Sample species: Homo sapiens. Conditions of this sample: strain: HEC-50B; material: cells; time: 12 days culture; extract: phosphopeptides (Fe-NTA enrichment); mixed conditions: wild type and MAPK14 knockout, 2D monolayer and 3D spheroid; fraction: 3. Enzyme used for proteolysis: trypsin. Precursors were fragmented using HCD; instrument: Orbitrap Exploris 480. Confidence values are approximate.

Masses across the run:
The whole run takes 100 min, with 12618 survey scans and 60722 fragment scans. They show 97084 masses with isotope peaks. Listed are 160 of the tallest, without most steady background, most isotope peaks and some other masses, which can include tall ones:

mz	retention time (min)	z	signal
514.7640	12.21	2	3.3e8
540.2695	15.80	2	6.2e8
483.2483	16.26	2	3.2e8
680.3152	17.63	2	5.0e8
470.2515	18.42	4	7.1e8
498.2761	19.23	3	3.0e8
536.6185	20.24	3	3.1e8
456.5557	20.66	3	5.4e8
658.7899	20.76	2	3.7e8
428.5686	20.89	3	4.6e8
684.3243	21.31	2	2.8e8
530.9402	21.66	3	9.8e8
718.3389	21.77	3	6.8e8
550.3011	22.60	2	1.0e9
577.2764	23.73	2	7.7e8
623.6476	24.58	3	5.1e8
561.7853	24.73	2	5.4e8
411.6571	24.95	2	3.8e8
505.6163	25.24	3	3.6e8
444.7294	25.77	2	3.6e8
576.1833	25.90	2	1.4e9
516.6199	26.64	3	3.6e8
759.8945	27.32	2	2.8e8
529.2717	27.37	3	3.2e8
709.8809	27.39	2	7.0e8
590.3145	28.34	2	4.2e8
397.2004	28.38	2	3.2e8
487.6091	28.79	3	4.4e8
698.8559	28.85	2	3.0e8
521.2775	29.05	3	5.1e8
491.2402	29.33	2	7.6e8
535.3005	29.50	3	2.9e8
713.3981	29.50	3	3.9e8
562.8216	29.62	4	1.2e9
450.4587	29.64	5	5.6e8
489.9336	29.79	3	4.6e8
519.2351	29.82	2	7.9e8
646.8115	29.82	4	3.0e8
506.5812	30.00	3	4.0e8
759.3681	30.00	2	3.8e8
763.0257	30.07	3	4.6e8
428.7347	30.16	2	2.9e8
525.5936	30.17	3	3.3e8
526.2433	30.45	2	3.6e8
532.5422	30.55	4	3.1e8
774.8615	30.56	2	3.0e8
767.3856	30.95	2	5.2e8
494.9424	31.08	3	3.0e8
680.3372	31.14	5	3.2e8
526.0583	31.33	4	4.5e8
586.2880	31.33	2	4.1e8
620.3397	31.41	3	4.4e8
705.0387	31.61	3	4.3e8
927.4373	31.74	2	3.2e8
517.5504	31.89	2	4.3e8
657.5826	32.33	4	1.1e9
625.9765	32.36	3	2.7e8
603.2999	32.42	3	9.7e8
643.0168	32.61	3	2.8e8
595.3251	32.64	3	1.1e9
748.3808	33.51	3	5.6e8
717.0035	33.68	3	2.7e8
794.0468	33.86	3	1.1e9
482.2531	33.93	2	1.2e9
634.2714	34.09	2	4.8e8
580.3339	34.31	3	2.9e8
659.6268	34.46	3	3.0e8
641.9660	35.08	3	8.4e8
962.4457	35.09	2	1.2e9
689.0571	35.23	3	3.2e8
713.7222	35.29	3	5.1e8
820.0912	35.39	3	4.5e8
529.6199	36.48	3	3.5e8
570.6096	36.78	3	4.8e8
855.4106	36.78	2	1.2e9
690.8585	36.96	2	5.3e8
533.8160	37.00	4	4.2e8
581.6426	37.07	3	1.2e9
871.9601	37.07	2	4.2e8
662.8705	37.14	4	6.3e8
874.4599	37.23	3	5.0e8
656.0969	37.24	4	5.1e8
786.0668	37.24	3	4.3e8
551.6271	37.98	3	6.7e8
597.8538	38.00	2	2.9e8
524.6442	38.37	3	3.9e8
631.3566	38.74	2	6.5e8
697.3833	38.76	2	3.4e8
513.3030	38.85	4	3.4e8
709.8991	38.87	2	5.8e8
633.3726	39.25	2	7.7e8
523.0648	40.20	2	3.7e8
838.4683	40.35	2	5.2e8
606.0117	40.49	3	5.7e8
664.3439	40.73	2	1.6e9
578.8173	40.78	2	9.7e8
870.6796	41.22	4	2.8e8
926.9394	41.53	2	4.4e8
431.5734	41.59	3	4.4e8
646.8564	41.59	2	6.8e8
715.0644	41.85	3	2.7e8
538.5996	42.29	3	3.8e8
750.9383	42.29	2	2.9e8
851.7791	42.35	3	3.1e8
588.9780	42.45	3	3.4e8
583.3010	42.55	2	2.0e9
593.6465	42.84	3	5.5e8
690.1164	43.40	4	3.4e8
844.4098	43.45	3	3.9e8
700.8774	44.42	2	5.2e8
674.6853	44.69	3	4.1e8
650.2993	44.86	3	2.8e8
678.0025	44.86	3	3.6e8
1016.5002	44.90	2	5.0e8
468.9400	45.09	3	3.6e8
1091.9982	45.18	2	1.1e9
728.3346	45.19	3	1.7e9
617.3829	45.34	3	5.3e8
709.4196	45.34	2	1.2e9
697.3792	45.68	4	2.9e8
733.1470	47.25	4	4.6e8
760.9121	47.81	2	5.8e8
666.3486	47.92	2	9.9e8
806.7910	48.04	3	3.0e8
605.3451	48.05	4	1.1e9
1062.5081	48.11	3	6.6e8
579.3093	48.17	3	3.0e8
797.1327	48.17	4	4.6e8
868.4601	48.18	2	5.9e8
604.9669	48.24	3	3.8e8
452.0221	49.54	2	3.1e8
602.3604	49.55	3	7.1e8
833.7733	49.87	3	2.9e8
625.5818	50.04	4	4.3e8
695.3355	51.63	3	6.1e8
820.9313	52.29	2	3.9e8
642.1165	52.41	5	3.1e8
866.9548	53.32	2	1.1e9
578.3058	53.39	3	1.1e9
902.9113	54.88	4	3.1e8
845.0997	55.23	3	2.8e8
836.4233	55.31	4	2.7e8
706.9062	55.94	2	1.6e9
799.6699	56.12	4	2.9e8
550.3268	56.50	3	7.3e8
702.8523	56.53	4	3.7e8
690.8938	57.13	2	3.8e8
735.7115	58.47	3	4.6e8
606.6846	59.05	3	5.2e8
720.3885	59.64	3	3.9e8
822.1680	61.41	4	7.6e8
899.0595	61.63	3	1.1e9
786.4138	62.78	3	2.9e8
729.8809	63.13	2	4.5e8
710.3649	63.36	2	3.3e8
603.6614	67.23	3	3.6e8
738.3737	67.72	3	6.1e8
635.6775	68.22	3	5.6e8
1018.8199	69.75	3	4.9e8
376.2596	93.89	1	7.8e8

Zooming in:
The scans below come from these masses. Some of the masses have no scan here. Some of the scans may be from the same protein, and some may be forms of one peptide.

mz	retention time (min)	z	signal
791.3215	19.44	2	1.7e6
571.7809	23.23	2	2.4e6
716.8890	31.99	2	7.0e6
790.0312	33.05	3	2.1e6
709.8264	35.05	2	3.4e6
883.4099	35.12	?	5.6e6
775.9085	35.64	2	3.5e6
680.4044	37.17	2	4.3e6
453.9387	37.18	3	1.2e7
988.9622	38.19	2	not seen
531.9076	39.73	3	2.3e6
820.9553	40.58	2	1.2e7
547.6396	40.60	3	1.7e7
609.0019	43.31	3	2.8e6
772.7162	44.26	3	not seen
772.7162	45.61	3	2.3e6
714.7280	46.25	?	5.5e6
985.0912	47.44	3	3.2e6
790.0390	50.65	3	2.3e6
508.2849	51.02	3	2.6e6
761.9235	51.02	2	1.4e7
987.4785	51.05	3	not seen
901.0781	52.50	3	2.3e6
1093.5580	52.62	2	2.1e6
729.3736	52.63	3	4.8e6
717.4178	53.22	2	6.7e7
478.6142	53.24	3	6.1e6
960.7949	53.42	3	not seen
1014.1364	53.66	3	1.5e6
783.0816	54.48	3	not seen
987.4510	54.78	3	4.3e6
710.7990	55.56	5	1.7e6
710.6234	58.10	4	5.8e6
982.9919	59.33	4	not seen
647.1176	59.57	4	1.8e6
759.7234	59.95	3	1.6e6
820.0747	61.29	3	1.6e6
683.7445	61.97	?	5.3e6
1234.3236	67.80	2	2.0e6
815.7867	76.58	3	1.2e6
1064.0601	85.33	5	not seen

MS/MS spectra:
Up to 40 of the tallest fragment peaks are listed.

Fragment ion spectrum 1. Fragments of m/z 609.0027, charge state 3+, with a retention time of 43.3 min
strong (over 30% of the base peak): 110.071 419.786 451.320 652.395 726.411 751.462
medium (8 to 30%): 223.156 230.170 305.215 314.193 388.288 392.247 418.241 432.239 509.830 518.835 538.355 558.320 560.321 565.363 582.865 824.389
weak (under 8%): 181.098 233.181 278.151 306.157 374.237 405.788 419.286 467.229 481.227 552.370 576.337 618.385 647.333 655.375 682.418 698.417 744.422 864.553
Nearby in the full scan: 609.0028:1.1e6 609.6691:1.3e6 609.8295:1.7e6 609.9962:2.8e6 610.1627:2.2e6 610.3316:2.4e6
Possible identities:
1. (+304.21)-SPS(+79.97)PAHIVSNK(+304.21) [95%]
From: Transcription factor 7-like 2 (TCF7L2, Q9NQB0)
Fragment annotation:
- 451.32: y1
- 565.36: y2
- 652.40: y3
- 751.46: y4
- 864.55: y5
- 392.25: b1
- 824.39: b5
- 481.23: b6²⁺
- 558.32: b3-H3PO4
- 655.38: b4-H3PO4
- 726.41: b5-H3PO4
- 432.24: b6-H3PO4²⁺
- 576.34: precursor-H3PO4³⁺
- 306.16: int(PAH)
- 110.07: immonium H
- 305.22: intact tag

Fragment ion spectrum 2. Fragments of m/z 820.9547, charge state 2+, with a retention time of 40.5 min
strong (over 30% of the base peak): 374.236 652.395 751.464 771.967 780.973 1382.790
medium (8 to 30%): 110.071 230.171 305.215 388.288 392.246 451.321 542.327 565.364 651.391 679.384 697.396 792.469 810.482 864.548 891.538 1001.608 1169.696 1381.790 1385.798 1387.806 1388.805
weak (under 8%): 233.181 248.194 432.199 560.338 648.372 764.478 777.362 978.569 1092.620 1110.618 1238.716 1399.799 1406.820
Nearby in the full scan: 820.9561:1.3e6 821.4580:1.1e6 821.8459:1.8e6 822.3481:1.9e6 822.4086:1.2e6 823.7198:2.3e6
Relative to scan 1, the neutral mass is about 184.09 Da lighter. Shared peaks include that scan's y1, y2, y3, y4 and y5.
Possible identities:
1. (+304.21)-S(+79.97)PAHIVSNK(+304.21) [99%]
From: Transcription factor 7-like 2 (TCF7L2, Q9NQB0)
Fragment annotation:
- 451.32: y1
- 565.36: y2
- 652.40: y3
- 751.46: y4
- 864.55: y5
- 1001.61: y6
- 1169.70: y8
- 777.36: b4
- 542.33: b3-H3PO4
- 679.38: b4-H3PO4
- 792.47: b5-H3PO4
- 891.54: b6-H3PO4
- 978.57: b7-H3PO4
- 1092.62: b8-H3PO4
- 771.97: precursor-H3PO4²⁺
- 110.07: immonium H
- 305.22: intact tag

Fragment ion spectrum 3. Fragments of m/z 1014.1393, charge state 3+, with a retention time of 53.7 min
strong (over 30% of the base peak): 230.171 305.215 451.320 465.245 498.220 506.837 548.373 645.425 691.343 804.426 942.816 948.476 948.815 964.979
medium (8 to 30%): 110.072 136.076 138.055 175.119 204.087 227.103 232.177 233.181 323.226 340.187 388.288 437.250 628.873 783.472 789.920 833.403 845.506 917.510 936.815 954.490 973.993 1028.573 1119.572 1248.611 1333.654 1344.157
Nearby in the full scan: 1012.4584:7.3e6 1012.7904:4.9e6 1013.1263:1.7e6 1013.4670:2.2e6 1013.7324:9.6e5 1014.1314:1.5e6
Possible identities:
1. (+304.21)-C(+57.02)PEILSDESS(+79.97)S(+79.97)DEDEK(+304.21)K(+304.21) [45%]
2. (+304.21)-C(+57.02)PEILSDES(+79.97)S(+79.97)SDEDEK(+304.21)K(+304.21) [25%]
3. (+304.21)-C(+57.02)PEILSDES(+79.97)SS(+79.97)DEDEK(+304.21)K(+304.21) [25%]
From: Protein DEK (DEK, P35659)
Fragment annotation for the leading candidate:
- 451.32: y1
- 506.84: y3²⁺
- 628.87: y5²⁺
- 465.25: b1
- 691.34: b3
- 804.43: b4
- 917.51: b5
- 1119.57: b7
- 1248.61: b8
- 437.25: a1
- 340.19: int(PEI)
- 305.22: intact tag

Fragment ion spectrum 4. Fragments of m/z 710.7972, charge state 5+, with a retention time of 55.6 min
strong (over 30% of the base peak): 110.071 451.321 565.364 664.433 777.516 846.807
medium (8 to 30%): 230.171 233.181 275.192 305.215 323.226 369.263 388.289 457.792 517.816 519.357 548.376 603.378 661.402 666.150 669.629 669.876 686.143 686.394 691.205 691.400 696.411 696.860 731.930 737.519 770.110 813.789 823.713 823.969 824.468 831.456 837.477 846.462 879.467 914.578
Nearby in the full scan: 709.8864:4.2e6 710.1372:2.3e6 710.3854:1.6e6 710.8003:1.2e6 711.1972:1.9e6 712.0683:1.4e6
Possible identities:
1. (+304.21)-K(+304.21)PSGLNGEASK(+304.21)S(+79.97)QEMVHLVNK(+304.21) [55%]
2. (+304.21)-K(+304.21)PSGLNGEAS(+79.97)K(+304.21)SQEMVHLVNK(+304.21) [40%]
From: CD44 antigen (CD44, P16070)
Fragment annotation for the leading candidate:
- 451.32: y1
- 565.36: y2
- 664.43: y3
- 777.52: y4
- 914.58: y5
- 457.79: y5²⁺
- 737.52: b1
- 369.26: b1²⁺
- 603.38: b6²⁺
- 696.41: b8²⁺
- 731.93: b9²⁺
- 661.40: b11³⁺
- 879.47: b16³⁺
- 691.21: precursor-H3PO4⁵⁺
- 110.07: immonium H
- 305.22: intact tag
- 691.40: precursor-H3PO4⁵⁺+i

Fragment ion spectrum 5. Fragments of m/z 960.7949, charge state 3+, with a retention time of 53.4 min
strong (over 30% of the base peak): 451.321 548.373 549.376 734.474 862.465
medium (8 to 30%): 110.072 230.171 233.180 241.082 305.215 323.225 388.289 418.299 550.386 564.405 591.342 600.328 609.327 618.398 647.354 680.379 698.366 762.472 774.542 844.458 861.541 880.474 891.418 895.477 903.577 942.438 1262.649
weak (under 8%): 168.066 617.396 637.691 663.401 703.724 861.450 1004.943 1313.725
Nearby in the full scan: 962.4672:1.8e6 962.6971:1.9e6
Possible identities:
1. (+304.21)-K(+304.21)ESES(+79.97)EDSS(+79.97)DDEPLIK(+304.21) [25%]
2. (+304.21)-K(+304.21)ESES(+79.97)EDS(+79.97)SDDEPLIK(+304.21) [25%]
3. (+304.21)-K(+304.21)ES(+79.97)ESEDSS(+79.97)DDEPLIK(+304.21) [15%]
4. (+304.21)-K(+304.21)ES(+79.97)ESEDS(+79.97)SDDEPLIK(+304.21) [15%]
From: Protein DEK (DEK, P35659)
Fragment annotation for the leading candidate:
- 451.32: y1
- 564.41: y2
- 774.54: y4
- 903.58: y5
- 698.37: b7-H3PO4²⁺
- 1004.94: b12-H3PO4²⁺
- 305.22: intact tag

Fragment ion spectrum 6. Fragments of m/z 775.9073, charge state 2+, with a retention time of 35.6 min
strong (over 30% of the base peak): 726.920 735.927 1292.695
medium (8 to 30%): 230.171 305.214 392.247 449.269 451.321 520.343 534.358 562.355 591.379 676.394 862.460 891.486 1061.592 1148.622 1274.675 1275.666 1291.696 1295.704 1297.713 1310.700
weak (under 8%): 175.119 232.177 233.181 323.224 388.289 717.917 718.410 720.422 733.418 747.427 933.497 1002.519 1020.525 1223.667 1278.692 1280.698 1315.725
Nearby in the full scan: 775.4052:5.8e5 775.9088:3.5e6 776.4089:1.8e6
Possible identities:
1. (+304.21)-SGLNGEAS(+79.97)K(+304.21) [99%]
From: CD44 antigen (CD44, P16070)
Fragment annotation:
- 451.32: y1
- 392.25: b1
- 449.27: b2
- 562.36: b3
- 676.39: b4
- 733.42: b5
- 862.46: b6
- 933.50: b7
- 520.34: y2-H3PO4
- 591.38: y3-H3PO4
- 720.42: y4-H3PO4
- 891.49: y6-H3PO4
- 1061.59: y8-H3PO4
- 1002.52: b8-H3PO4
- 534.36: a3
- 726.92: precursor-H3PO4²⁺
- 305.21: intact tag

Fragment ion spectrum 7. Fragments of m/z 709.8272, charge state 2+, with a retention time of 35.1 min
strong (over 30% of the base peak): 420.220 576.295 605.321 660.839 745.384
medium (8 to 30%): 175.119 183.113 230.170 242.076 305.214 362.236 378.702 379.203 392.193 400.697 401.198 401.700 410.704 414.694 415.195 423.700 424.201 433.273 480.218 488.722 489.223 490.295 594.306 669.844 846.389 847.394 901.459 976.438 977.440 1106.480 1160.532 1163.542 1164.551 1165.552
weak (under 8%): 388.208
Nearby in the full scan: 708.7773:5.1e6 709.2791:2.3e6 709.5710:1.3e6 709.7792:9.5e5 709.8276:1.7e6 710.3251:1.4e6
Possible identities:
1. (+304.21)-S(+79.97)SDPLDSGTR [40%]
2. (+304.21)-SS(+79.97)DPLDSGTR [30%]
From: Synaptojanin-2 (SYNJ2, O15056), if the peptide is right
Fragment annotation for the leading candidate:
- 175.12: y1
- 420.22: y4
- 745.38: y7
- 576.30: b3-H3PO4
- 901.46: b6-H3PO4
- 660.84: precursor-H3PO4²⁺
- 305.21: intact tag

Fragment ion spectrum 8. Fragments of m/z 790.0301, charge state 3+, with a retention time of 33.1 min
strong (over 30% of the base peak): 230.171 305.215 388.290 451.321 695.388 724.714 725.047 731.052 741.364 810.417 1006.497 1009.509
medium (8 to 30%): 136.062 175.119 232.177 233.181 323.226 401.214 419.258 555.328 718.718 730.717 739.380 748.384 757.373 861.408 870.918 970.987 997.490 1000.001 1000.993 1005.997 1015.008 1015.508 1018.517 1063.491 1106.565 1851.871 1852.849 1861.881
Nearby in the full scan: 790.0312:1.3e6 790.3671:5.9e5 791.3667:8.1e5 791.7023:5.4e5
Possible identities:
1. (+304.21)-NK(+304.21)EES(+79.97)S(+79.97)DDEDK(+304.21) [99%]
From: Protein DEK (DEK, P35659)
Fragment annotation:
- 451.32: y1
- 695.39: y3
- 810.42: y4
- 419.26: b1
- 555.33: b4²⁺
- 757.37: precursor-H3PO4³⁺
- 305.22: intact tag

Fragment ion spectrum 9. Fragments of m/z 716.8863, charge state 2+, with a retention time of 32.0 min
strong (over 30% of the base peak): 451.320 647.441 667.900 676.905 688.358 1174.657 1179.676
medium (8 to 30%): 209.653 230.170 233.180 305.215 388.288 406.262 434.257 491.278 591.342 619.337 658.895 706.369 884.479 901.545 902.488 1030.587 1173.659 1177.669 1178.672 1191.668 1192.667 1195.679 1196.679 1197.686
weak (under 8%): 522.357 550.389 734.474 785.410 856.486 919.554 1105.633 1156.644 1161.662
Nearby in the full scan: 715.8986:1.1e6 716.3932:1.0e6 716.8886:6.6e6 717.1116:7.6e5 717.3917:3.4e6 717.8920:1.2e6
Possible identities:
1. (+304.21)-EGQS(+79.97)PVK(+304.21) [99%]
From: (E3-independent) E2 ubiquitin-conjugating enzyme (UBE2O, Q9C0C9)
Fragment annotation:
- 451.32: y1
- 550.39: y2
- 647.44: y3
- 434.26: b1
- 491.28: b2
- 619.34: b3
- 901.55: y6-H3PO4
- 688.36: b4-H3PO4
- 785.41: b5-H3PO4
- 884.48: b6-H3PO4
- 406.26: a1
- 591.34: a3
- 667.90: precursor-H3PO4²⁺
- 305.22: intact tag

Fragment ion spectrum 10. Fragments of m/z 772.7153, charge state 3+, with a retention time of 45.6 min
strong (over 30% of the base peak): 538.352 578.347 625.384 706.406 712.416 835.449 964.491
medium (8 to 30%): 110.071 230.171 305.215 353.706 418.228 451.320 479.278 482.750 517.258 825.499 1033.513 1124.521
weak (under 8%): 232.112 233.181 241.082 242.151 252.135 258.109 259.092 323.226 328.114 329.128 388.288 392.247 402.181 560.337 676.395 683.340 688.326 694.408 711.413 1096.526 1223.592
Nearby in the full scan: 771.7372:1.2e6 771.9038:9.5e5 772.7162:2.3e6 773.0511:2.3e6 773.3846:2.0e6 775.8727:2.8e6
Possible identities:
1. (+304.21)-SSVQEEC(+57.02)VS(+79.97)TISSSK(+304.21) [75%]
2. (+304.21)-SSVQEEC(+57.02)VST(+79.97)ISSSK(+304.21) [25%]
From: tRNA methyltransferase 10 homolog C (TRMT10C, Q7L0Y3)
Fragment annotation for the leading candidate:
- 451.32: y1
- 538.35: y2
- 625.38: y3
- 712.42: y4
- 825.50: y5
- 392.25: b1
- 479.28: b2
- 578.35: b3
- 706.41: b4
- 835.45: b5
- 964.49: b6
- 1124.52: b7
- 1223.59: b8
- 694.41: y4-H2O
- 560.34: b3-H2O
- 1096.53: a7
- 241.08: int(EE-H2O)
- 258.11: int(QE)
- 259.09: int(EE)
- 305.22: intact tag

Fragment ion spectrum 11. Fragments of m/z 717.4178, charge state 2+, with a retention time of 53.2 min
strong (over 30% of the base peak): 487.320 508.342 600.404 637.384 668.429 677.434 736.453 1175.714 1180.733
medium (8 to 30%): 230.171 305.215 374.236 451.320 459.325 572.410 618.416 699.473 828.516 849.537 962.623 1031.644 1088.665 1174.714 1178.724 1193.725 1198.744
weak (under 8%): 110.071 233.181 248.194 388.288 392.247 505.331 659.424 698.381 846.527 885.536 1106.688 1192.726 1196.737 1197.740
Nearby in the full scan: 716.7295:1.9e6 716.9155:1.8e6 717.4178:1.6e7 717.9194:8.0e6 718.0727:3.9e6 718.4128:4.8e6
Possible identities:
1. (+304.21)-S(+79.97)LIVEGK(+304.21) [90%]
2. (+304.21)-S(+79.97)ILVEGK(+304.21) [5%]
From: Protein DEK (DEK, P35659) (or a close relative)
Fragment annotation for the leading candidate:
- 451.32: y1
- 508.34: y2
- 637.38: y3
- 736.45: y4
- 849.54: y5
- 962.62: y6
- 698.38: b3
- 487.32: b2-H3PO4
- 600.40: b3-H3PO4
- 699.47: b4-H3PO4
- 828.52: b5-H3PO4
- 885.54: b6-H3PO4
- 668.43: precursor-H3PO4²⁺
- 305.22: intact tag

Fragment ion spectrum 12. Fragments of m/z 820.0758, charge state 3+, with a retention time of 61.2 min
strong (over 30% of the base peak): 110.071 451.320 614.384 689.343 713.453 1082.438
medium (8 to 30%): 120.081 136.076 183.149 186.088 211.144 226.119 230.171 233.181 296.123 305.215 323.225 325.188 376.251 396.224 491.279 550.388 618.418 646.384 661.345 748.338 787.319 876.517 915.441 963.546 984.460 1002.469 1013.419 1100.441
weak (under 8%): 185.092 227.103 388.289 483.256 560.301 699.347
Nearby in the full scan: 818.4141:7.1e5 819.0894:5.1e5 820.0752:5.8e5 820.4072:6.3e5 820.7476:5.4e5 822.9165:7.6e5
Possible identities:
1. (+304.21)-ADS(+79.97)EPESPLNASYVYK(+304.21) [99%]
From: Probable ATP-dependent RNA helicase DDX59 (DDX59, Q5T1V6)
Fragment annotation:
- 451.32: y1
- 614.38: y2
- 713.45: y3
- 876.52: y4
- 963.55: y5
- 984.46: y14²⁺
- 376.25: b1
- 491.28: b2
- 787.32: b4
- 1013.42: b6
- 1100.44: b7
- 560.30: b3-H3PO4
- 689.34: b4-H3PO4
- 915.44: b6-H3PO4
- 1002.47: b7-H3PO4
- 1082.44: b7-H2O
- 183.15: int(PL-CO)
- 185.09: int(SP)
- 186.09: int(NA)
- 211.14: int(PL)
- 227.10: int(EP)
- 325.19: int(PLN)
- 396.22: int(PLNA)
- 483.26: int(PLNAS)
- 136.08: immonium Y
- 305.22: intact tag

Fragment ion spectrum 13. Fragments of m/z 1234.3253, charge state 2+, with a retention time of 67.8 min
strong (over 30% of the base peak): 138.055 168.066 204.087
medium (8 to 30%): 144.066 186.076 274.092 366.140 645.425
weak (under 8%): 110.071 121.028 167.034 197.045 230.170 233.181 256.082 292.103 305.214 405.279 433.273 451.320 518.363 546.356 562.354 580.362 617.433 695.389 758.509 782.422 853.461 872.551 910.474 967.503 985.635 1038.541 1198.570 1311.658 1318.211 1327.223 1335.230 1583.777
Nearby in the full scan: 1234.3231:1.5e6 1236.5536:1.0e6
Possible identities:
1. (+304.21)-QVLLPPK(+304.21)K(+304.21)LSK(+304.21) [50%]
From: Leucine-rich repeat-containing protein 53 (LRRC53, A6NM62), if the peptide is right
Fragment annotation:
- 451.32: y1
- 433.27: b1
- 645.43: b3
- 758.51: b4
- 405.28: a1
- 617.43: a3
- 305.21: intact tag

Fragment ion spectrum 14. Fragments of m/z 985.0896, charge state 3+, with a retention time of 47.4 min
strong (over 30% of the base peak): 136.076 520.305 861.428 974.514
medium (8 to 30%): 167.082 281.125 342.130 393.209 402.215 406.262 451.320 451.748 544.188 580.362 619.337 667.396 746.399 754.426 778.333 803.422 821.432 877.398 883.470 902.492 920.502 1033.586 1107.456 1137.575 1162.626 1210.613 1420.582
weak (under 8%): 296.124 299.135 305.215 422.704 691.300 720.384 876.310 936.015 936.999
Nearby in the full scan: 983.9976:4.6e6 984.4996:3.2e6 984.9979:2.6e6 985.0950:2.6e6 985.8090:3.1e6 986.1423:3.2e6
Possible identities:
1. (+304.21)-TNPEDIYPSNPTDDDVSSGSSS(+79.97)ER [30%]
2. (+304.21)-TNPEDIYPSNPTDDDVSSGS(+79.97)SSER [20%]
3. (+304.21)-TNPEDIYPSNPTDDDVSSGSS(+79.97)SER [20%]
4. (+304.21)-TNPEDIYPSNPTDDDVSS(+79.97)GSSSER [15%]
From: CD44 antigen (CD44, P16070)
Fragment annotation for the leading candidate:
- 876.31: y8
- 406.26: b1
- 520.31: b2
- 746.40: b4
- 861.43: b5
- 974.51: b6
- 1137.58: b7
- 691.30: y7-H3PO4
- 778.33: y8-H3PO4
- 877.40: y9-H3PO4
- 1107.46: y11-H3PO4
- 1420.58: y14-H3PO4
- 281.13: int(PSN-H2O)
- 299.14: int(PSN)
- 342.13: int(PED)
- 544.19: int(PTDDD)
- 136.08: immonium Y
- 305.22: intact tag

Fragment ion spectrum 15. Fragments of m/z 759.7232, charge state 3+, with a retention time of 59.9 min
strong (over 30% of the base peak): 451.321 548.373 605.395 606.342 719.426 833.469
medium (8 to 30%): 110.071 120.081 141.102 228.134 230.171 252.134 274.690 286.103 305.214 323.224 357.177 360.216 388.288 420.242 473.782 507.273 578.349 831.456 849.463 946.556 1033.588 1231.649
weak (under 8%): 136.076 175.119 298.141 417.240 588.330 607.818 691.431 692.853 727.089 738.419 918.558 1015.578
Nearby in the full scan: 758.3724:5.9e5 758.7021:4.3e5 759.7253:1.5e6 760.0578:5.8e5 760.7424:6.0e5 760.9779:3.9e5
Possible identities:
1. (+304.21)-DSVINLSES(+79.97)VEDGPK(+304.21) [95%]
2. (+304.21)-DSVINLS(+79.97)ESVEDGPK(+304.21) [5%]
From: Alpha-mannosidase 2 (MAN2A1, Q16706)
Fragment annotation for the leading candidate:
- 451.32: y1
- 548.37: y2
- 274.69: y2²⁺
- 605.40: y3
- 849.46: y5
- 420.24: b1
- 507.27: b2
- 606.34: b3
- 719.43: b4
- 833.47: b5
- 946.56: b6
- 1033.59: b7
- 831.46: y5-H2O
- 588.33: b3-H2O
- 1015.58: b7-H2O
- 1231.65: b9-H3PO4
- 578.35: a3
- 691.43: a4
- 918.56: a6
- 228.13: int(IN)
- 305.21: intact tag

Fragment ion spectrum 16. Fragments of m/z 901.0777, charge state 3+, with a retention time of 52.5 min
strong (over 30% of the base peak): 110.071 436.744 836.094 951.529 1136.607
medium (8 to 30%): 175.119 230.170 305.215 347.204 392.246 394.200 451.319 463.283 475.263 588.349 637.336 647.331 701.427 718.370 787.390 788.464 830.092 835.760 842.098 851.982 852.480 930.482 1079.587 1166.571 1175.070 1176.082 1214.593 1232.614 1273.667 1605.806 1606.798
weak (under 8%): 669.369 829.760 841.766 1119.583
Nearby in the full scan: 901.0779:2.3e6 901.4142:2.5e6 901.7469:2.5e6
Possible identities:
1. (+304.21)-SAS(+79.97)DAS(+79.97)ISSGTHGQYSILQTAR [70%]
2. (+304.21)-SAS(+79.97)DASISS(+79.97)GTHGQYSILQTAR [10%]
3. (+304.21)-SAS(+79.97)DASIS(+79.97)SGTHGQYSILQTAR [10%]
From: Synaptojanin-2 (SYNJ2, O15056)
Fragment annotation for the leading candidate:
- 175.12: y1
- 347.20: y3
- 475.26: y4
- 588.35: y5
- 701.43: y6
- 788.46: y7
- 951.53: y8
- 1079.59: y9
- 1136.61: y10
- 1273.67: y11
- 637.34: y11²⁺
- 1605.81: y15
- 392.25: b1
- 463.28: b2
- 1119.58: y10-NH3
- 647.33: b4-H3PO4
- 718.37: b5-H3PO4
- 110.07: immonium H
- 305.22: intact tag
- 1606.80: y15+i

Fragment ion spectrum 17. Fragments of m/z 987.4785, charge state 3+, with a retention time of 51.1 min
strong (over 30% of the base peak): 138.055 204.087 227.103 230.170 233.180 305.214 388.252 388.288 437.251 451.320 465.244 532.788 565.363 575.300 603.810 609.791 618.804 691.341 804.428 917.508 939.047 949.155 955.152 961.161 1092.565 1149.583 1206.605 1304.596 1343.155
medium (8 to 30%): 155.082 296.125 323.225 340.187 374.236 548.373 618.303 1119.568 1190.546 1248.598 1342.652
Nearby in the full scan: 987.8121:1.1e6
Possible identities:
1. (+304.21)-C(+57.02)PEILSDESSS(+79.97)DEDEK(+304.21)K(+304.21) [35%]
2. (+304.21)-C(+57.02)PEILSDESS(+79.97)SDEDEK(+304.21)K(+304.21) [30%]
3. (+304.21)-C(+57.02)PEILSDES(+79.97)SSDEDEK(+304.21)K(+304.21) [20%]
From: Protein DEK (DEK, P35659)
Fragment annotation for the leading candidate:
- 451.32: y1
- 465.24: b1
- 691.34: b3
- 804.43: b4
- 917.51: b5
- 1119.57: b7
- 437.25: a1
- 340.19: int(PEI)
- 305.21: intact tag

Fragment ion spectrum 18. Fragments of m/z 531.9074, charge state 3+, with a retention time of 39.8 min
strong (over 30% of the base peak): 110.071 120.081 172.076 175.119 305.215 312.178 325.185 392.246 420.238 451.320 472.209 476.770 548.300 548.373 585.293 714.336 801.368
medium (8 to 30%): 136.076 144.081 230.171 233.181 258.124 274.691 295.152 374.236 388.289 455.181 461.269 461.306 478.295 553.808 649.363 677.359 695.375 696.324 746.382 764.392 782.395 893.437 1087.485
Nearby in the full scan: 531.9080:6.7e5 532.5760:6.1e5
Possible identities:
1. (+304.21)-SS(+79.97)SFSELC(+57.02)HR [50%]
2. (+304.21)-SSS(+79.97)FSELC(+57.02)HR [45%]
From: EEIG family member 2 (EEIG2, Q5T8I3)
Fragment annotation for the leading candidate:
- 175.12: y1
- 312.18: y2
- 472.21: y3
- 585.29: y4
- 714.34: y5
- 801.37: y6
- 392.25: b1
- 295.15: y2-NH3
- 455.18: y3-NH3
- 696.32: y5-H2O
- 461.27: b2-H3PO4
- 548.30: b3-H3PO4
- 695.38: b4-H3PO4
- 782.40: b5-H3PO4
- 110.07: immonium H
- 120.08: immonium F
- 305.22: intact tag

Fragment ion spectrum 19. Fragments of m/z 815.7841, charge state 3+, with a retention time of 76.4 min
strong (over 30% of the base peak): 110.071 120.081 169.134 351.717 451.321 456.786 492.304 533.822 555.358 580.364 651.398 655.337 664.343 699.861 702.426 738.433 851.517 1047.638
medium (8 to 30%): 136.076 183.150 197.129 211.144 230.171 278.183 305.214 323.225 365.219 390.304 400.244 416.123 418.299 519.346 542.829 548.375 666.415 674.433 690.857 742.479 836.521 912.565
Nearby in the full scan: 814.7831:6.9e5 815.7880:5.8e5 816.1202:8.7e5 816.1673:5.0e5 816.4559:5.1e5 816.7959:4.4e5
Possible identities:
1. (+304.21)-IHFPLATY(+79.97)APVISAEK(+304.21) [75%]
2. (+304.21)-IHFPLAT(+79.97)YAPVISAEK(+304.21) [20%]
From: Tubulin alpha-1A chain (TUBA1A, Q71U36) (or a close relative)
Fragment annotation for the leading candidate:
- 451.32: y1
- 580.36: y2
- 651.40: y3
- 738.43: y4
- 851.52: y5
- 1047.64: y7
- 418.30: b1
- 555.36: b2
- 278.18: b2²⁺
- 702.43: b3
- 351.72: b3²⁺
- 400.24: b4²⁺
- 912.57: b5
- 456.79: b5²⁺
- 492.30: b6²⁺
- 542.83: b7²⁺
- 664.34: b8²⁺
- 699.86: b9²⁺
- 533.82: b7-H2O²⁺
- 655.34: b8-H2O²⁺
- 690.86: b9-H2O²⁺
- 390.30: a1
- 674.43: a3
- 169.13: int(PV-CO)
- 183.15: int(PL-CO)
- 197.13: int(PV)
- 211.14: int(PL)
- 416.12: int(ATY(+79.97))
- 110.07: immonium H
- 120.08: immonium F
- 136.08: immonium Y
- 305.21: intact tag

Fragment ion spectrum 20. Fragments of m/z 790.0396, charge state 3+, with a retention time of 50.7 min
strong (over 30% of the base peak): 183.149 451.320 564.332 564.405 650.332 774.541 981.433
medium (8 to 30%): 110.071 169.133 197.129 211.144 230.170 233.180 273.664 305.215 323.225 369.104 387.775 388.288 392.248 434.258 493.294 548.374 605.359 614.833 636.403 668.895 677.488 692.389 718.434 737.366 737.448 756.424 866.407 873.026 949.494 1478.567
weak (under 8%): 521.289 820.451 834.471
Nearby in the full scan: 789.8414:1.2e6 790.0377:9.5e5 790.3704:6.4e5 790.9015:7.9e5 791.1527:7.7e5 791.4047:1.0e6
Possible identities:
1. (+304.21)-ESESEDSS(+79.97)DDEPLIK(+304.21) [70%]
2. (+304.21)-ESESEDS(+79.97)SDDEPLIK(+304.21) [30%]
From: Protein DEK (DEK, P35659)
Fragment annotation for the leading candidate:
- 451.32: y1
- 564.41: y2
- 677.49: y3
- 774.54: y4
- 387.78: y4²⁺
- 434.26: b1
- 521.29: b2
- 650.33: b3
- 737.37: b4
- 866.41: b5
- 981.43: b6
- 493.29: a2
- 183.15: int(PL-CO)
- 211.14: int(PL)
- 305.22: intact tag

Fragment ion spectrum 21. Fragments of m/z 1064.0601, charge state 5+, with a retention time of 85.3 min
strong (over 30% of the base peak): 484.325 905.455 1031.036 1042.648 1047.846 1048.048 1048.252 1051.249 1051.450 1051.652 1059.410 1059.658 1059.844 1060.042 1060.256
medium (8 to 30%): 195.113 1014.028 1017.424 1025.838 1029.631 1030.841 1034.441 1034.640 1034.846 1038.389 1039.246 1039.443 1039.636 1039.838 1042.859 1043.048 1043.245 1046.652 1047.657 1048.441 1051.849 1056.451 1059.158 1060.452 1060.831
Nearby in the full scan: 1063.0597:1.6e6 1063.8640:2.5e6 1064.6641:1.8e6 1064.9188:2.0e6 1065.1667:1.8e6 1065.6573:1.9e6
Possible identities: unidentified

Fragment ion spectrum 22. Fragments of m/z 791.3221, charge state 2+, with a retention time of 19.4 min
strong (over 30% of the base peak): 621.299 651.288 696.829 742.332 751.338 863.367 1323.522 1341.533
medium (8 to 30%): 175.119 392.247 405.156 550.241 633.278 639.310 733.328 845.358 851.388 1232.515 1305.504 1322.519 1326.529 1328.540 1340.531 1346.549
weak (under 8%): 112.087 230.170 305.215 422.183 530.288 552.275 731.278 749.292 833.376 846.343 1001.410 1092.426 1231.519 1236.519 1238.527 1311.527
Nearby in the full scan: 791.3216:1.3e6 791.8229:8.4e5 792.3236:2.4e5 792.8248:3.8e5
Possible identities:
1. (+304.21)-SC(+57.02)S(+79.97)PDTQC(+57.02)SR [99%]
From: (E3-independent) E2 ubiquitin-conjugating enzyme (UBE2O, Q9C0C9)
Fragment annotation:
- 175.12: y1
- 422.18: y3
- 550.24: y4
- 651.29: y5
- 863.37: y7
- 392.25: b1
- 552.28: b2
- 405.16: y3-NH3
- 633.28: y5-H2O
- 749.29: y6-NH3
- 845.36: y7-H2O
- 846.34: y7-NH3
- 1092.43: y9-H3PO4
- 621.30: b3-H3PO4
- 833.38: b5-H3PO4
- 742.33: precursor-H3PO4²⁺
- 112.09: immonium R-NH3
- 305.22: intact tag

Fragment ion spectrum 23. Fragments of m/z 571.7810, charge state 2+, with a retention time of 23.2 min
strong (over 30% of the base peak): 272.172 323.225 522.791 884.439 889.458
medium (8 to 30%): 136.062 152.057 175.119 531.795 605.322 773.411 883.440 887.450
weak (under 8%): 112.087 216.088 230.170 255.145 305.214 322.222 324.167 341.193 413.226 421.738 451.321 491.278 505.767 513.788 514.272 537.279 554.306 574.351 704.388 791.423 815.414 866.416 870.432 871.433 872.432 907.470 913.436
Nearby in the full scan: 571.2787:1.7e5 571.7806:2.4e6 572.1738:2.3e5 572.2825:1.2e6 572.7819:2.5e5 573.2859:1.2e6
Possible identities:
1. (+304.21)-GENVS(+79.97)PR [99%]
From: Synaptojanin-2 (SYNJ2, O15056)
Fragment annotation:
- 175.12: y1
- 272.17: y2
- 491.28: b2
- 605.32: b3
- 704.39: b4
- 255.15: y2-NH3
- 341.19: y3-H3PO4
- 554.31: y5-H3PO4
- 773.41: b5-H3PO4
- 522.79: precursor-H3PO4²⁺
- 112.09: immonium R-NH3
- 305.21: intact tag

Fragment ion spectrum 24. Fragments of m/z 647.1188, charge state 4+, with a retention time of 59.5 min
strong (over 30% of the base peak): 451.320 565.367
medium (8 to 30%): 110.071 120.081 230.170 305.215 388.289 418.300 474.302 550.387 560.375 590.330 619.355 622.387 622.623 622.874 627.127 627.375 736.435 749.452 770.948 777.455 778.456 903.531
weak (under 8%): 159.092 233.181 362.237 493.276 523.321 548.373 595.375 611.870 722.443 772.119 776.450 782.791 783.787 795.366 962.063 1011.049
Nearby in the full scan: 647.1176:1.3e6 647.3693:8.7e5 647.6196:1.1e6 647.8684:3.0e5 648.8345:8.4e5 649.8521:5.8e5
Possible identities:
1. (+304.21)-LFPSPGLPTRTS(+79.97)PVRGSK(+304.21) [55%]
2. (+304.21)-LFPSPGLPT(+79.97)RTSPVRGSK(+304.21) [15%]
3. (+304.21)-LFPSPGLPTRT(+79.97)SPVRGSK(+304.21) [15%]
From: Patatin-like phospholipase domain-containing protein 6 (PNPLA6, Q8IY17)
Fragment annotation for the leading candidate:
- 451.32: y1
- 595.38: y3
- 474.30: y6²⁺
- 1011.05: y16²⁺
- 418.30: b1
- 565.37: b2
- 749.45: b4
- 903.53: b6
- 736.44: b11²⁺
- 962.06: y16-H3PO4²⁺
- 770.95: b12-H3PO4²⁺
- 622.62: precursor-H3PO4⁴⁺
- 120.08: immonium F
- 305.22: intact tag
- 622.87: precursor-H3PO4⁴⁺+i

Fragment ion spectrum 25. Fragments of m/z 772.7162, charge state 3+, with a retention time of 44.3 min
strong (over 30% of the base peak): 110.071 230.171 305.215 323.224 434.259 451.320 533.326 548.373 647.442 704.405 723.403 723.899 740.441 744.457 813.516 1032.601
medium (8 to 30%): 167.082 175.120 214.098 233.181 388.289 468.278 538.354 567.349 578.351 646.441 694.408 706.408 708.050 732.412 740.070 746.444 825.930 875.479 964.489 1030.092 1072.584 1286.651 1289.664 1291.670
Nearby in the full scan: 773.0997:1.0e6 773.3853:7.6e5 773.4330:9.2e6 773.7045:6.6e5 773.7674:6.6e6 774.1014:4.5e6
Possible identities:
1. (+304.21)-SSVQEEC(+57.02)VSTISS(+79.97)SK(+304.21) [40%]
2. (+304.21)-SSVQEEC(+57.02)VSTIS(+79.97)SSK(+304.21) [40%]
From: tRNA methyltransferase 10 homolog C (TRMT10C, Q7L0Y3)
Fragment annotation for the leading candidate:
- 451.32: y1
- 538.35: y2
- 578.35: b3
- 706.41: b4
- 964.49: b6
- 694.41: y4-H3PO4
- 305.22: intact tag

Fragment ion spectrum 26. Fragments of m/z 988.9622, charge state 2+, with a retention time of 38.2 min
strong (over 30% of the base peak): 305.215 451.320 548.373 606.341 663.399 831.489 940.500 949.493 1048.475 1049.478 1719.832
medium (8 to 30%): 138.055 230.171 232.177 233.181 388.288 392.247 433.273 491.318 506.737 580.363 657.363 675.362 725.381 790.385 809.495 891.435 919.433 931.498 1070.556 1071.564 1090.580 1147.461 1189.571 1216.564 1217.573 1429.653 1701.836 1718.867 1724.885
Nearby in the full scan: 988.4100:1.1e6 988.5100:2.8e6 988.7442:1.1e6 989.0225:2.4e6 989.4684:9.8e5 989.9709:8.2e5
Possible identities:
1. (+304.21)-SVDS(+79.97)DEEPAPDK(+304.21) [90%]
From: Tumor necrosis factor receptor superfamily member EDAR (EDAR, Q9UNE0)
Fragment annotation:
- 451.32: y1
- 663.40: y3
- 831.49: y5
- 392.25: b1
- 491.32: b2
- 606.34: b3
- 1071.56: y7-H2O
- 675.36: b4-H3PO4
- 790.39: b5-H3PO4
- 919.43: b6-H3PO4
- 1048.48: b7-H3PO4
- 1216.56: b9-H3PO4
- 305.22: intact tag
- 1049.48: b7-H3PO4+i

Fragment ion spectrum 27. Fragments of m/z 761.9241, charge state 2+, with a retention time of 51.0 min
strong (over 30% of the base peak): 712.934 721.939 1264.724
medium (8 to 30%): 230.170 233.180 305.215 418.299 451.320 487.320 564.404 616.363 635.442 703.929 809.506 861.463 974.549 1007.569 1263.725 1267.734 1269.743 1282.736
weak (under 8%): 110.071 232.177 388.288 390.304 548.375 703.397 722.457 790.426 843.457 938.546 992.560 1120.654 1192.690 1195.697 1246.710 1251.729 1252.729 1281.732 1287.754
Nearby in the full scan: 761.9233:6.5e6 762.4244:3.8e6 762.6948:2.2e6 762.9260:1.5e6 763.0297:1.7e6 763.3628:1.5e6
Possible identities:
1. (+304.21)-LS(+79.97)ESSALK(+304.21) [99%]
From: ATPase WRNIP1 (WRNIP1, Q96S55)
Fragment annotation:
- 451.32: y1
- 564.40: y2
- 635.44: y3
- 809.51: y5
- 938.55: y6
- 418.30: b1
- 1007.57: y7-H3PO4
- 487.32: b2-H3PO4
- 616.36: b3-H3PO4
- 703.40: b4-H3PO4
- 790.43: b5-H3PO4
- 861.46: b6-H3PO4
- 974.55: b7-H3PO4
- 390.30: a1
- 712.93: precursor-H3PO4²⁺
- 305.22: intact tag

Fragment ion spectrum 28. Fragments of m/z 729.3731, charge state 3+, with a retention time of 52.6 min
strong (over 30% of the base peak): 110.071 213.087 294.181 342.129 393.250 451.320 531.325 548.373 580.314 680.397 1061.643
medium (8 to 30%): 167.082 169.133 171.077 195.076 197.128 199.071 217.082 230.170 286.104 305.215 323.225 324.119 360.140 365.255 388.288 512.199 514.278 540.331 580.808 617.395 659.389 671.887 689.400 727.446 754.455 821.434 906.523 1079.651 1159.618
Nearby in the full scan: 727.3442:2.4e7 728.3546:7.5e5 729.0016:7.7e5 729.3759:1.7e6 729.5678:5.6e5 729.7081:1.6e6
Possible identities:
1. (+42.01)-TSESTSPPVVPPLHS(+79.97)PK(+304.21) [90%]
From: Cold shock domain-containing protein C2 (CSDC2, Q9Y534)
Fragment annotation:
- 451.32: y1
- 548.37: y2
- 1159.62: y7
- 580.31: y7²⁺
- 360.14: b3
- 617.40: y3-H3PO4
- 754.46: y4-H3PO4
- 1061.64: y7-H3PO4
- 531.33: y7-H3PO4²⁺
- 727.45: y11-H3PO4²⁺
- 213.09: b2-H2O
- 342.13: b3-H2O
- 169.13: int(PV-CO)
- 197.13: int(PV)
- 199.07: int(SE-H2O)
- 217.08: int(SE)
- 294.18: int(PPV)
- 393.25: int(PPVV)
- 110.07: immonium H
- 305.22: intact tag

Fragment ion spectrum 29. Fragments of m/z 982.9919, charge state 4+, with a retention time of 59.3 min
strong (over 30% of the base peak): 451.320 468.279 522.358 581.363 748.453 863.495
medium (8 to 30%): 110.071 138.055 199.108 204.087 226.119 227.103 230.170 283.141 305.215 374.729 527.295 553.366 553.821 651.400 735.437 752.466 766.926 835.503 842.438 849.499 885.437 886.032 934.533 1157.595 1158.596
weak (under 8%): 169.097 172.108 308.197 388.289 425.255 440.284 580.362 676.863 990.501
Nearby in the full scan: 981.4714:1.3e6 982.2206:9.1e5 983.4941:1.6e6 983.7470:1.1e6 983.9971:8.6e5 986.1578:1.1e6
Possible identities: not identified

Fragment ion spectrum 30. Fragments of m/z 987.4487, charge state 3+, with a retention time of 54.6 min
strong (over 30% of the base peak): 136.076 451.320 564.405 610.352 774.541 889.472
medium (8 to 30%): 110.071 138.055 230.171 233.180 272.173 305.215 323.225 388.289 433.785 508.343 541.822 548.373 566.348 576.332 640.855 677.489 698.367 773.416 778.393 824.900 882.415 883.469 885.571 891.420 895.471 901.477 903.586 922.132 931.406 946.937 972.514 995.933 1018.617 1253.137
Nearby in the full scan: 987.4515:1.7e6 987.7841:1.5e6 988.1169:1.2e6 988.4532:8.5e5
Possible identities:
1. (+304.21)-K(+304.21)ESES(+79.97)EDS(+79.97)S(+79.97)DDEPLIK(+304.21) [95%]
From: Protein DEK (DEK, P35659)
Fragment annotation:
- 451.32: y1
- 564.41: y2
- 677.49: y3
- 774.54: y4
- 903.59: y5
- 1018.62: y6
- 433.79: b2²⁺
- 541.82: b4²⁺
- 885.57: y5-H2O
- 576.33: b5-H3PO4²⁺
- 640.86: b6-H3PO4²⁺
- 698.37: b7-H3PO4²⁺
- 305.22: intact tag

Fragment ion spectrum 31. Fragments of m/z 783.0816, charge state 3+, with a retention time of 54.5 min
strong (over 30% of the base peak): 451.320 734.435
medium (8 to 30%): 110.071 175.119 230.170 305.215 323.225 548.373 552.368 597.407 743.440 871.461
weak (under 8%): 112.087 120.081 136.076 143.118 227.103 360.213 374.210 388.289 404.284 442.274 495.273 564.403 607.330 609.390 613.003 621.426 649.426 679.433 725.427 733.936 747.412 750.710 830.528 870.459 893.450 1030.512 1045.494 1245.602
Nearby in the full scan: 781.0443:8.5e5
Possible identities:
1. (+304.21)-HTGFLEISQHSQEFINR [90%]
From: tRNA methyltransferase 10 homolog C (TRMT10C, Q7L0Y3)
Fragment annotation:
- 175.12: y1
- 893.45: y7
- 1030.51: y8
- 1245.60: y10
- 442.27: b1
- 747.41: b4
- 374.21: b4²⁺
- 495.27: b6²⁺
- 110.07: immonium H
- 112.09: immonium R-NH3
- 120.08: immonium F
- 305.22: intact tag

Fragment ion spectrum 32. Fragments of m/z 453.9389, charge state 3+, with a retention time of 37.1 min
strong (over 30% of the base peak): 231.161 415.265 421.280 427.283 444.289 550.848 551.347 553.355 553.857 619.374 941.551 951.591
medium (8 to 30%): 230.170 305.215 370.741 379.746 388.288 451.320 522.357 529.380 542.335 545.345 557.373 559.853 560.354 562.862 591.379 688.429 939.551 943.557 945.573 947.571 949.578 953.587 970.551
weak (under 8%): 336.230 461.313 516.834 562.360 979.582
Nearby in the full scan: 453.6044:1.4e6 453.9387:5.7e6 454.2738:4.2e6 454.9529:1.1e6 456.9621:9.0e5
Possible identities:
1. (+304.21)-RLPNGTELR [85%]
From: DNA-3-methyladenine glycosylase (MPG, P29372)
Fragment annotation:
- 461.31: b1
- 231.16: b1²⁺
- 336.23: b3²⁺
- 943.56: b6
- 557.37: b2-NH3
- 305.22: intact tag

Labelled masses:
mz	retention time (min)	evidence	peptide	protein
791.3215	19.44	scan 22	(+304.21)-SC(+57.02)S(+79.97)PDTQC(+57.02)SR	UBE2O
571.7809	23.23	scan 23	(+304.21)-GENVS(+79.97)PR	SYNJ2
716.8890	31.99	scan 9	(+304.21)-EGQS(+79.97)PVK(+304.21)	UBE2O
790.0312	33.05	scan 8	(+304.21)-NK(+304.21)EES(+79.97)S(+79.97)DDEDK(+304.21)	DEK
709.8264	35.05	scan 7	(+304.21)-S(+79.97)SDPLDSGTR (only a guess)	SYNJ2, if the peptide is right
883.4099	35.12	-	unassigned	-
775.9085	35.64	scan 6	(+304.21)-SGLNGEAS(+79.97)K(+304.21)	CD44
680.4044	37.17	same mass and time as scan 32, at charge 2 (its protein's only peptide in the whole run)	(+304.21)-RLPNGTELR	MPG (rests on one peptide)
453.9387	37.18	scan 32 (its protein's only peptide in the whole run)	(+304.21)-RLPNGTELR	MPG (rests on one peptide)
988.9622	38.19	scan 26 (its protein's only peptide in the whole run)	(+304.21)-SVDS(+79.97)DEEPAPDK(+304.21)	EDAR (rests on one peptide)
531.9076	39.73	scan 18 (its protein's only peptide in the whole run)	(+304.21)-SS(+79.97)SFSELC(+57.02)HR (site uncertain)	EEIG2 (rests on one peptide)
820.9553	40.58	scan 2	(+304.21)-S(+79.97)PAHIVSNK(+304.21)	TCF7L2
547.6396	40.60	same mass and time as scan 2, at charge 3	(+304.21)-S(+79.97)PAHIVSNK(+304.21)	TCF7L2
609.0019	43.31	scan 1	(+304.21)-SPS(+79.97)PAHIVSNK(+304.21)	TCF7L2
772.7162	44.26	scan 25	(+304.21)-SSVQEEC(+57.02)VSTISS(+79.97)SK(+304.21) (site uncertain)	TRMT10C
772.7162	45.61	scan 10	(+304.21)-SSVQEEC(+57.02)VS(+79.97)TISSSK(+304.21) (site uncertain)	TRMT10C
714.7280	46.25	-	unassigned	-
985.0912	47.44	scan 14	(+304.21)-TNPEDIYPSNPTDDDVSSGSSS(+79.97)ER (site uncertain)	CD44
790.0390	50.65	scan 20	(+304.21)-ESESEDSS(+79.97)DDEPLIK(+304.21) (site uncertain)	DEK
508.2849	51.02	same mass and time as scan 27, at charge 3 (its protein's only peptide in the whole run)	(+304.21)-LS(+79.97)ESSALK(+304.21)	WRNIP1 (rests on one peptide)
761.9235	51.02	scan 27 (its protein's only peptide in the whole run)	(+304.21)-LS(+79.97)ESSALK(+304.21)	WRNIP1 (rests on one peptide)
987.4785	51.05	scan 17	(+304.21)-C(+57.02)PEILSDESSS(+79.97)DEDEK(+304.21)K(+304.21) (site uncertain)	DEK
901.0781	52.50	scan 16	(+304.21)-SAS(+79.97)DAS(+79.97)ISSGTHGQYSILQTAR (site uncertain)	SYNJ2
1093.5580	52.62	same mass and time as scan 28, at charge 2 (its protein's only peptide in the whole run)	(+42.01)-TSESTSPPVVPPLHS(+79.97)PK(+304.21)	CSDC2 (rests on one peptide)
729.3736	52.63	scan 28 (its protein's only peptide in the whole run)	(+42.01)-TSESTSPPVVPPLHS(+79.97)PK(+304.21)	CSDC2 (rests on one peptide)
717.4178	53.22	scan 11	(+304.21)-S(+79.97)LIVEGK(+304.21)	DEK (or a close relative)
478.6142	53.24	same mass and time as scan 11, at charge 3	(+304.21)-S(+79.97)LIVEGK(+304.21)	DEK (or a close relative)
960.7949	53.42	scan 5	(+304.21)-K(+304.21)ESES(+79.97)EDSS(+79.97)DDEPLIK(+304.21) (site uncertain)	DEK
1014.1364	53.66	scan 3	(+304.21)-C(+57.02)PEILSDESS(+79.97)S(+79.97)DEDEK(+304.21)K(+304.21) (site uncertain)	DEK
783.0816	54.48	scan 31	(+304.21)-HTGFLEISQHSQEFINR	TRMT10C
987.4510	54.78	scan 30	(+304.21)-K(+304.21)ESES(+79.97)EDS(+79.97)S(+79.97)DDEPLIK(+304.21)	DEK
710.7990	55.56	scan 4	(+304.21)-K(+304.21)PSGLNGEASK(+304.21)S(+79.97)QEMVHLVNK(+304.21) (site uncertain)	CD44
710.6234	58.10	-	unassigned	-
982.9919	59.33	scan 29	unassigned	-
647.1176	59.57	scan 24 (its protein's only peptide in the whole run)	(+304.21)-LFPSPGLPTRTS(+79.97)PVRGSK(+304.21) (site uncertain)	PNPLA6 (rests on one peptide)
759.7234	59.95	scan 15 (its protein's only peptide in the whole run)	(+304.21)-DSVINLSES(+79.97)VEDGPK(+304.21) (site uncertain)	MAN2A1 (rests on one peptide)
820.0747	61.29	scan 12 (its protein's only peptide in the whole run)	(+304.21)-ADS(+79.97)EPESPLNASYVYK(+304.21)	DDX59 (rests on one peptide)
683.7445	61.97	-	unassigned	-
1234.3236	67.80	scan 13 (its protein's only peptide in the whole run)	(+304.21)-QVLLPPK(+304.21)K(+304.21)LSK(+304.21) (uncertain)	LRRC53, if the peptide is right (rests on one peptide)
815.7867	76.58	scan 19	(+304.21)-IHFPLATY(+79.97)APVISAEK(+304.21) (site uncertain)	TUBA1A (or a close relative)
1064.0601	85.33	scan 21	unassigned	-

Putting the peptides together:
- Scans 1 and 2: 2 peptides of Transcription factor 7-like 2 (TCF7L2, Q9NQB0). These scans cover residues 177-187 of its 619 residues.
- Scans 3, 5, 8, 11, 17, 20 and 30: 5 peptides of Protein DEK (DEK, P35659). These scans cover residues 51-57, 222-249 and 299-314 of its 375 residues. 1 of the peptides could also come from a close relative.
- Scans 4, 6 and 14: 3 peptides of CD44 antigen (CD44, P16070). These scans cover residues 163-186 and 695-715 of its 742 residues.
- Scans 9 and 22: 2 peptides of (E3-independent) E2 ubiquitin-conjugating enzyme (UBE2O, Q9C0C9). These scans cover residues 399-408 and 893-899 of its 1292 residues.
- Scans 10, 25 and 31: 2 peptides of tRNA methyltransferase 10 homolog C (TRMT10C, Q7L0Y3). These scans cover residues 72-86 and 381-397 of its 403 residues.
- Scans 16 and 23: 2 peptides of Synaptojanin-2 (SYNJ2, O15056). These scans cover residues 370-376 and 1122-1143 of its 1496 residues. Scan 7 may belong here too.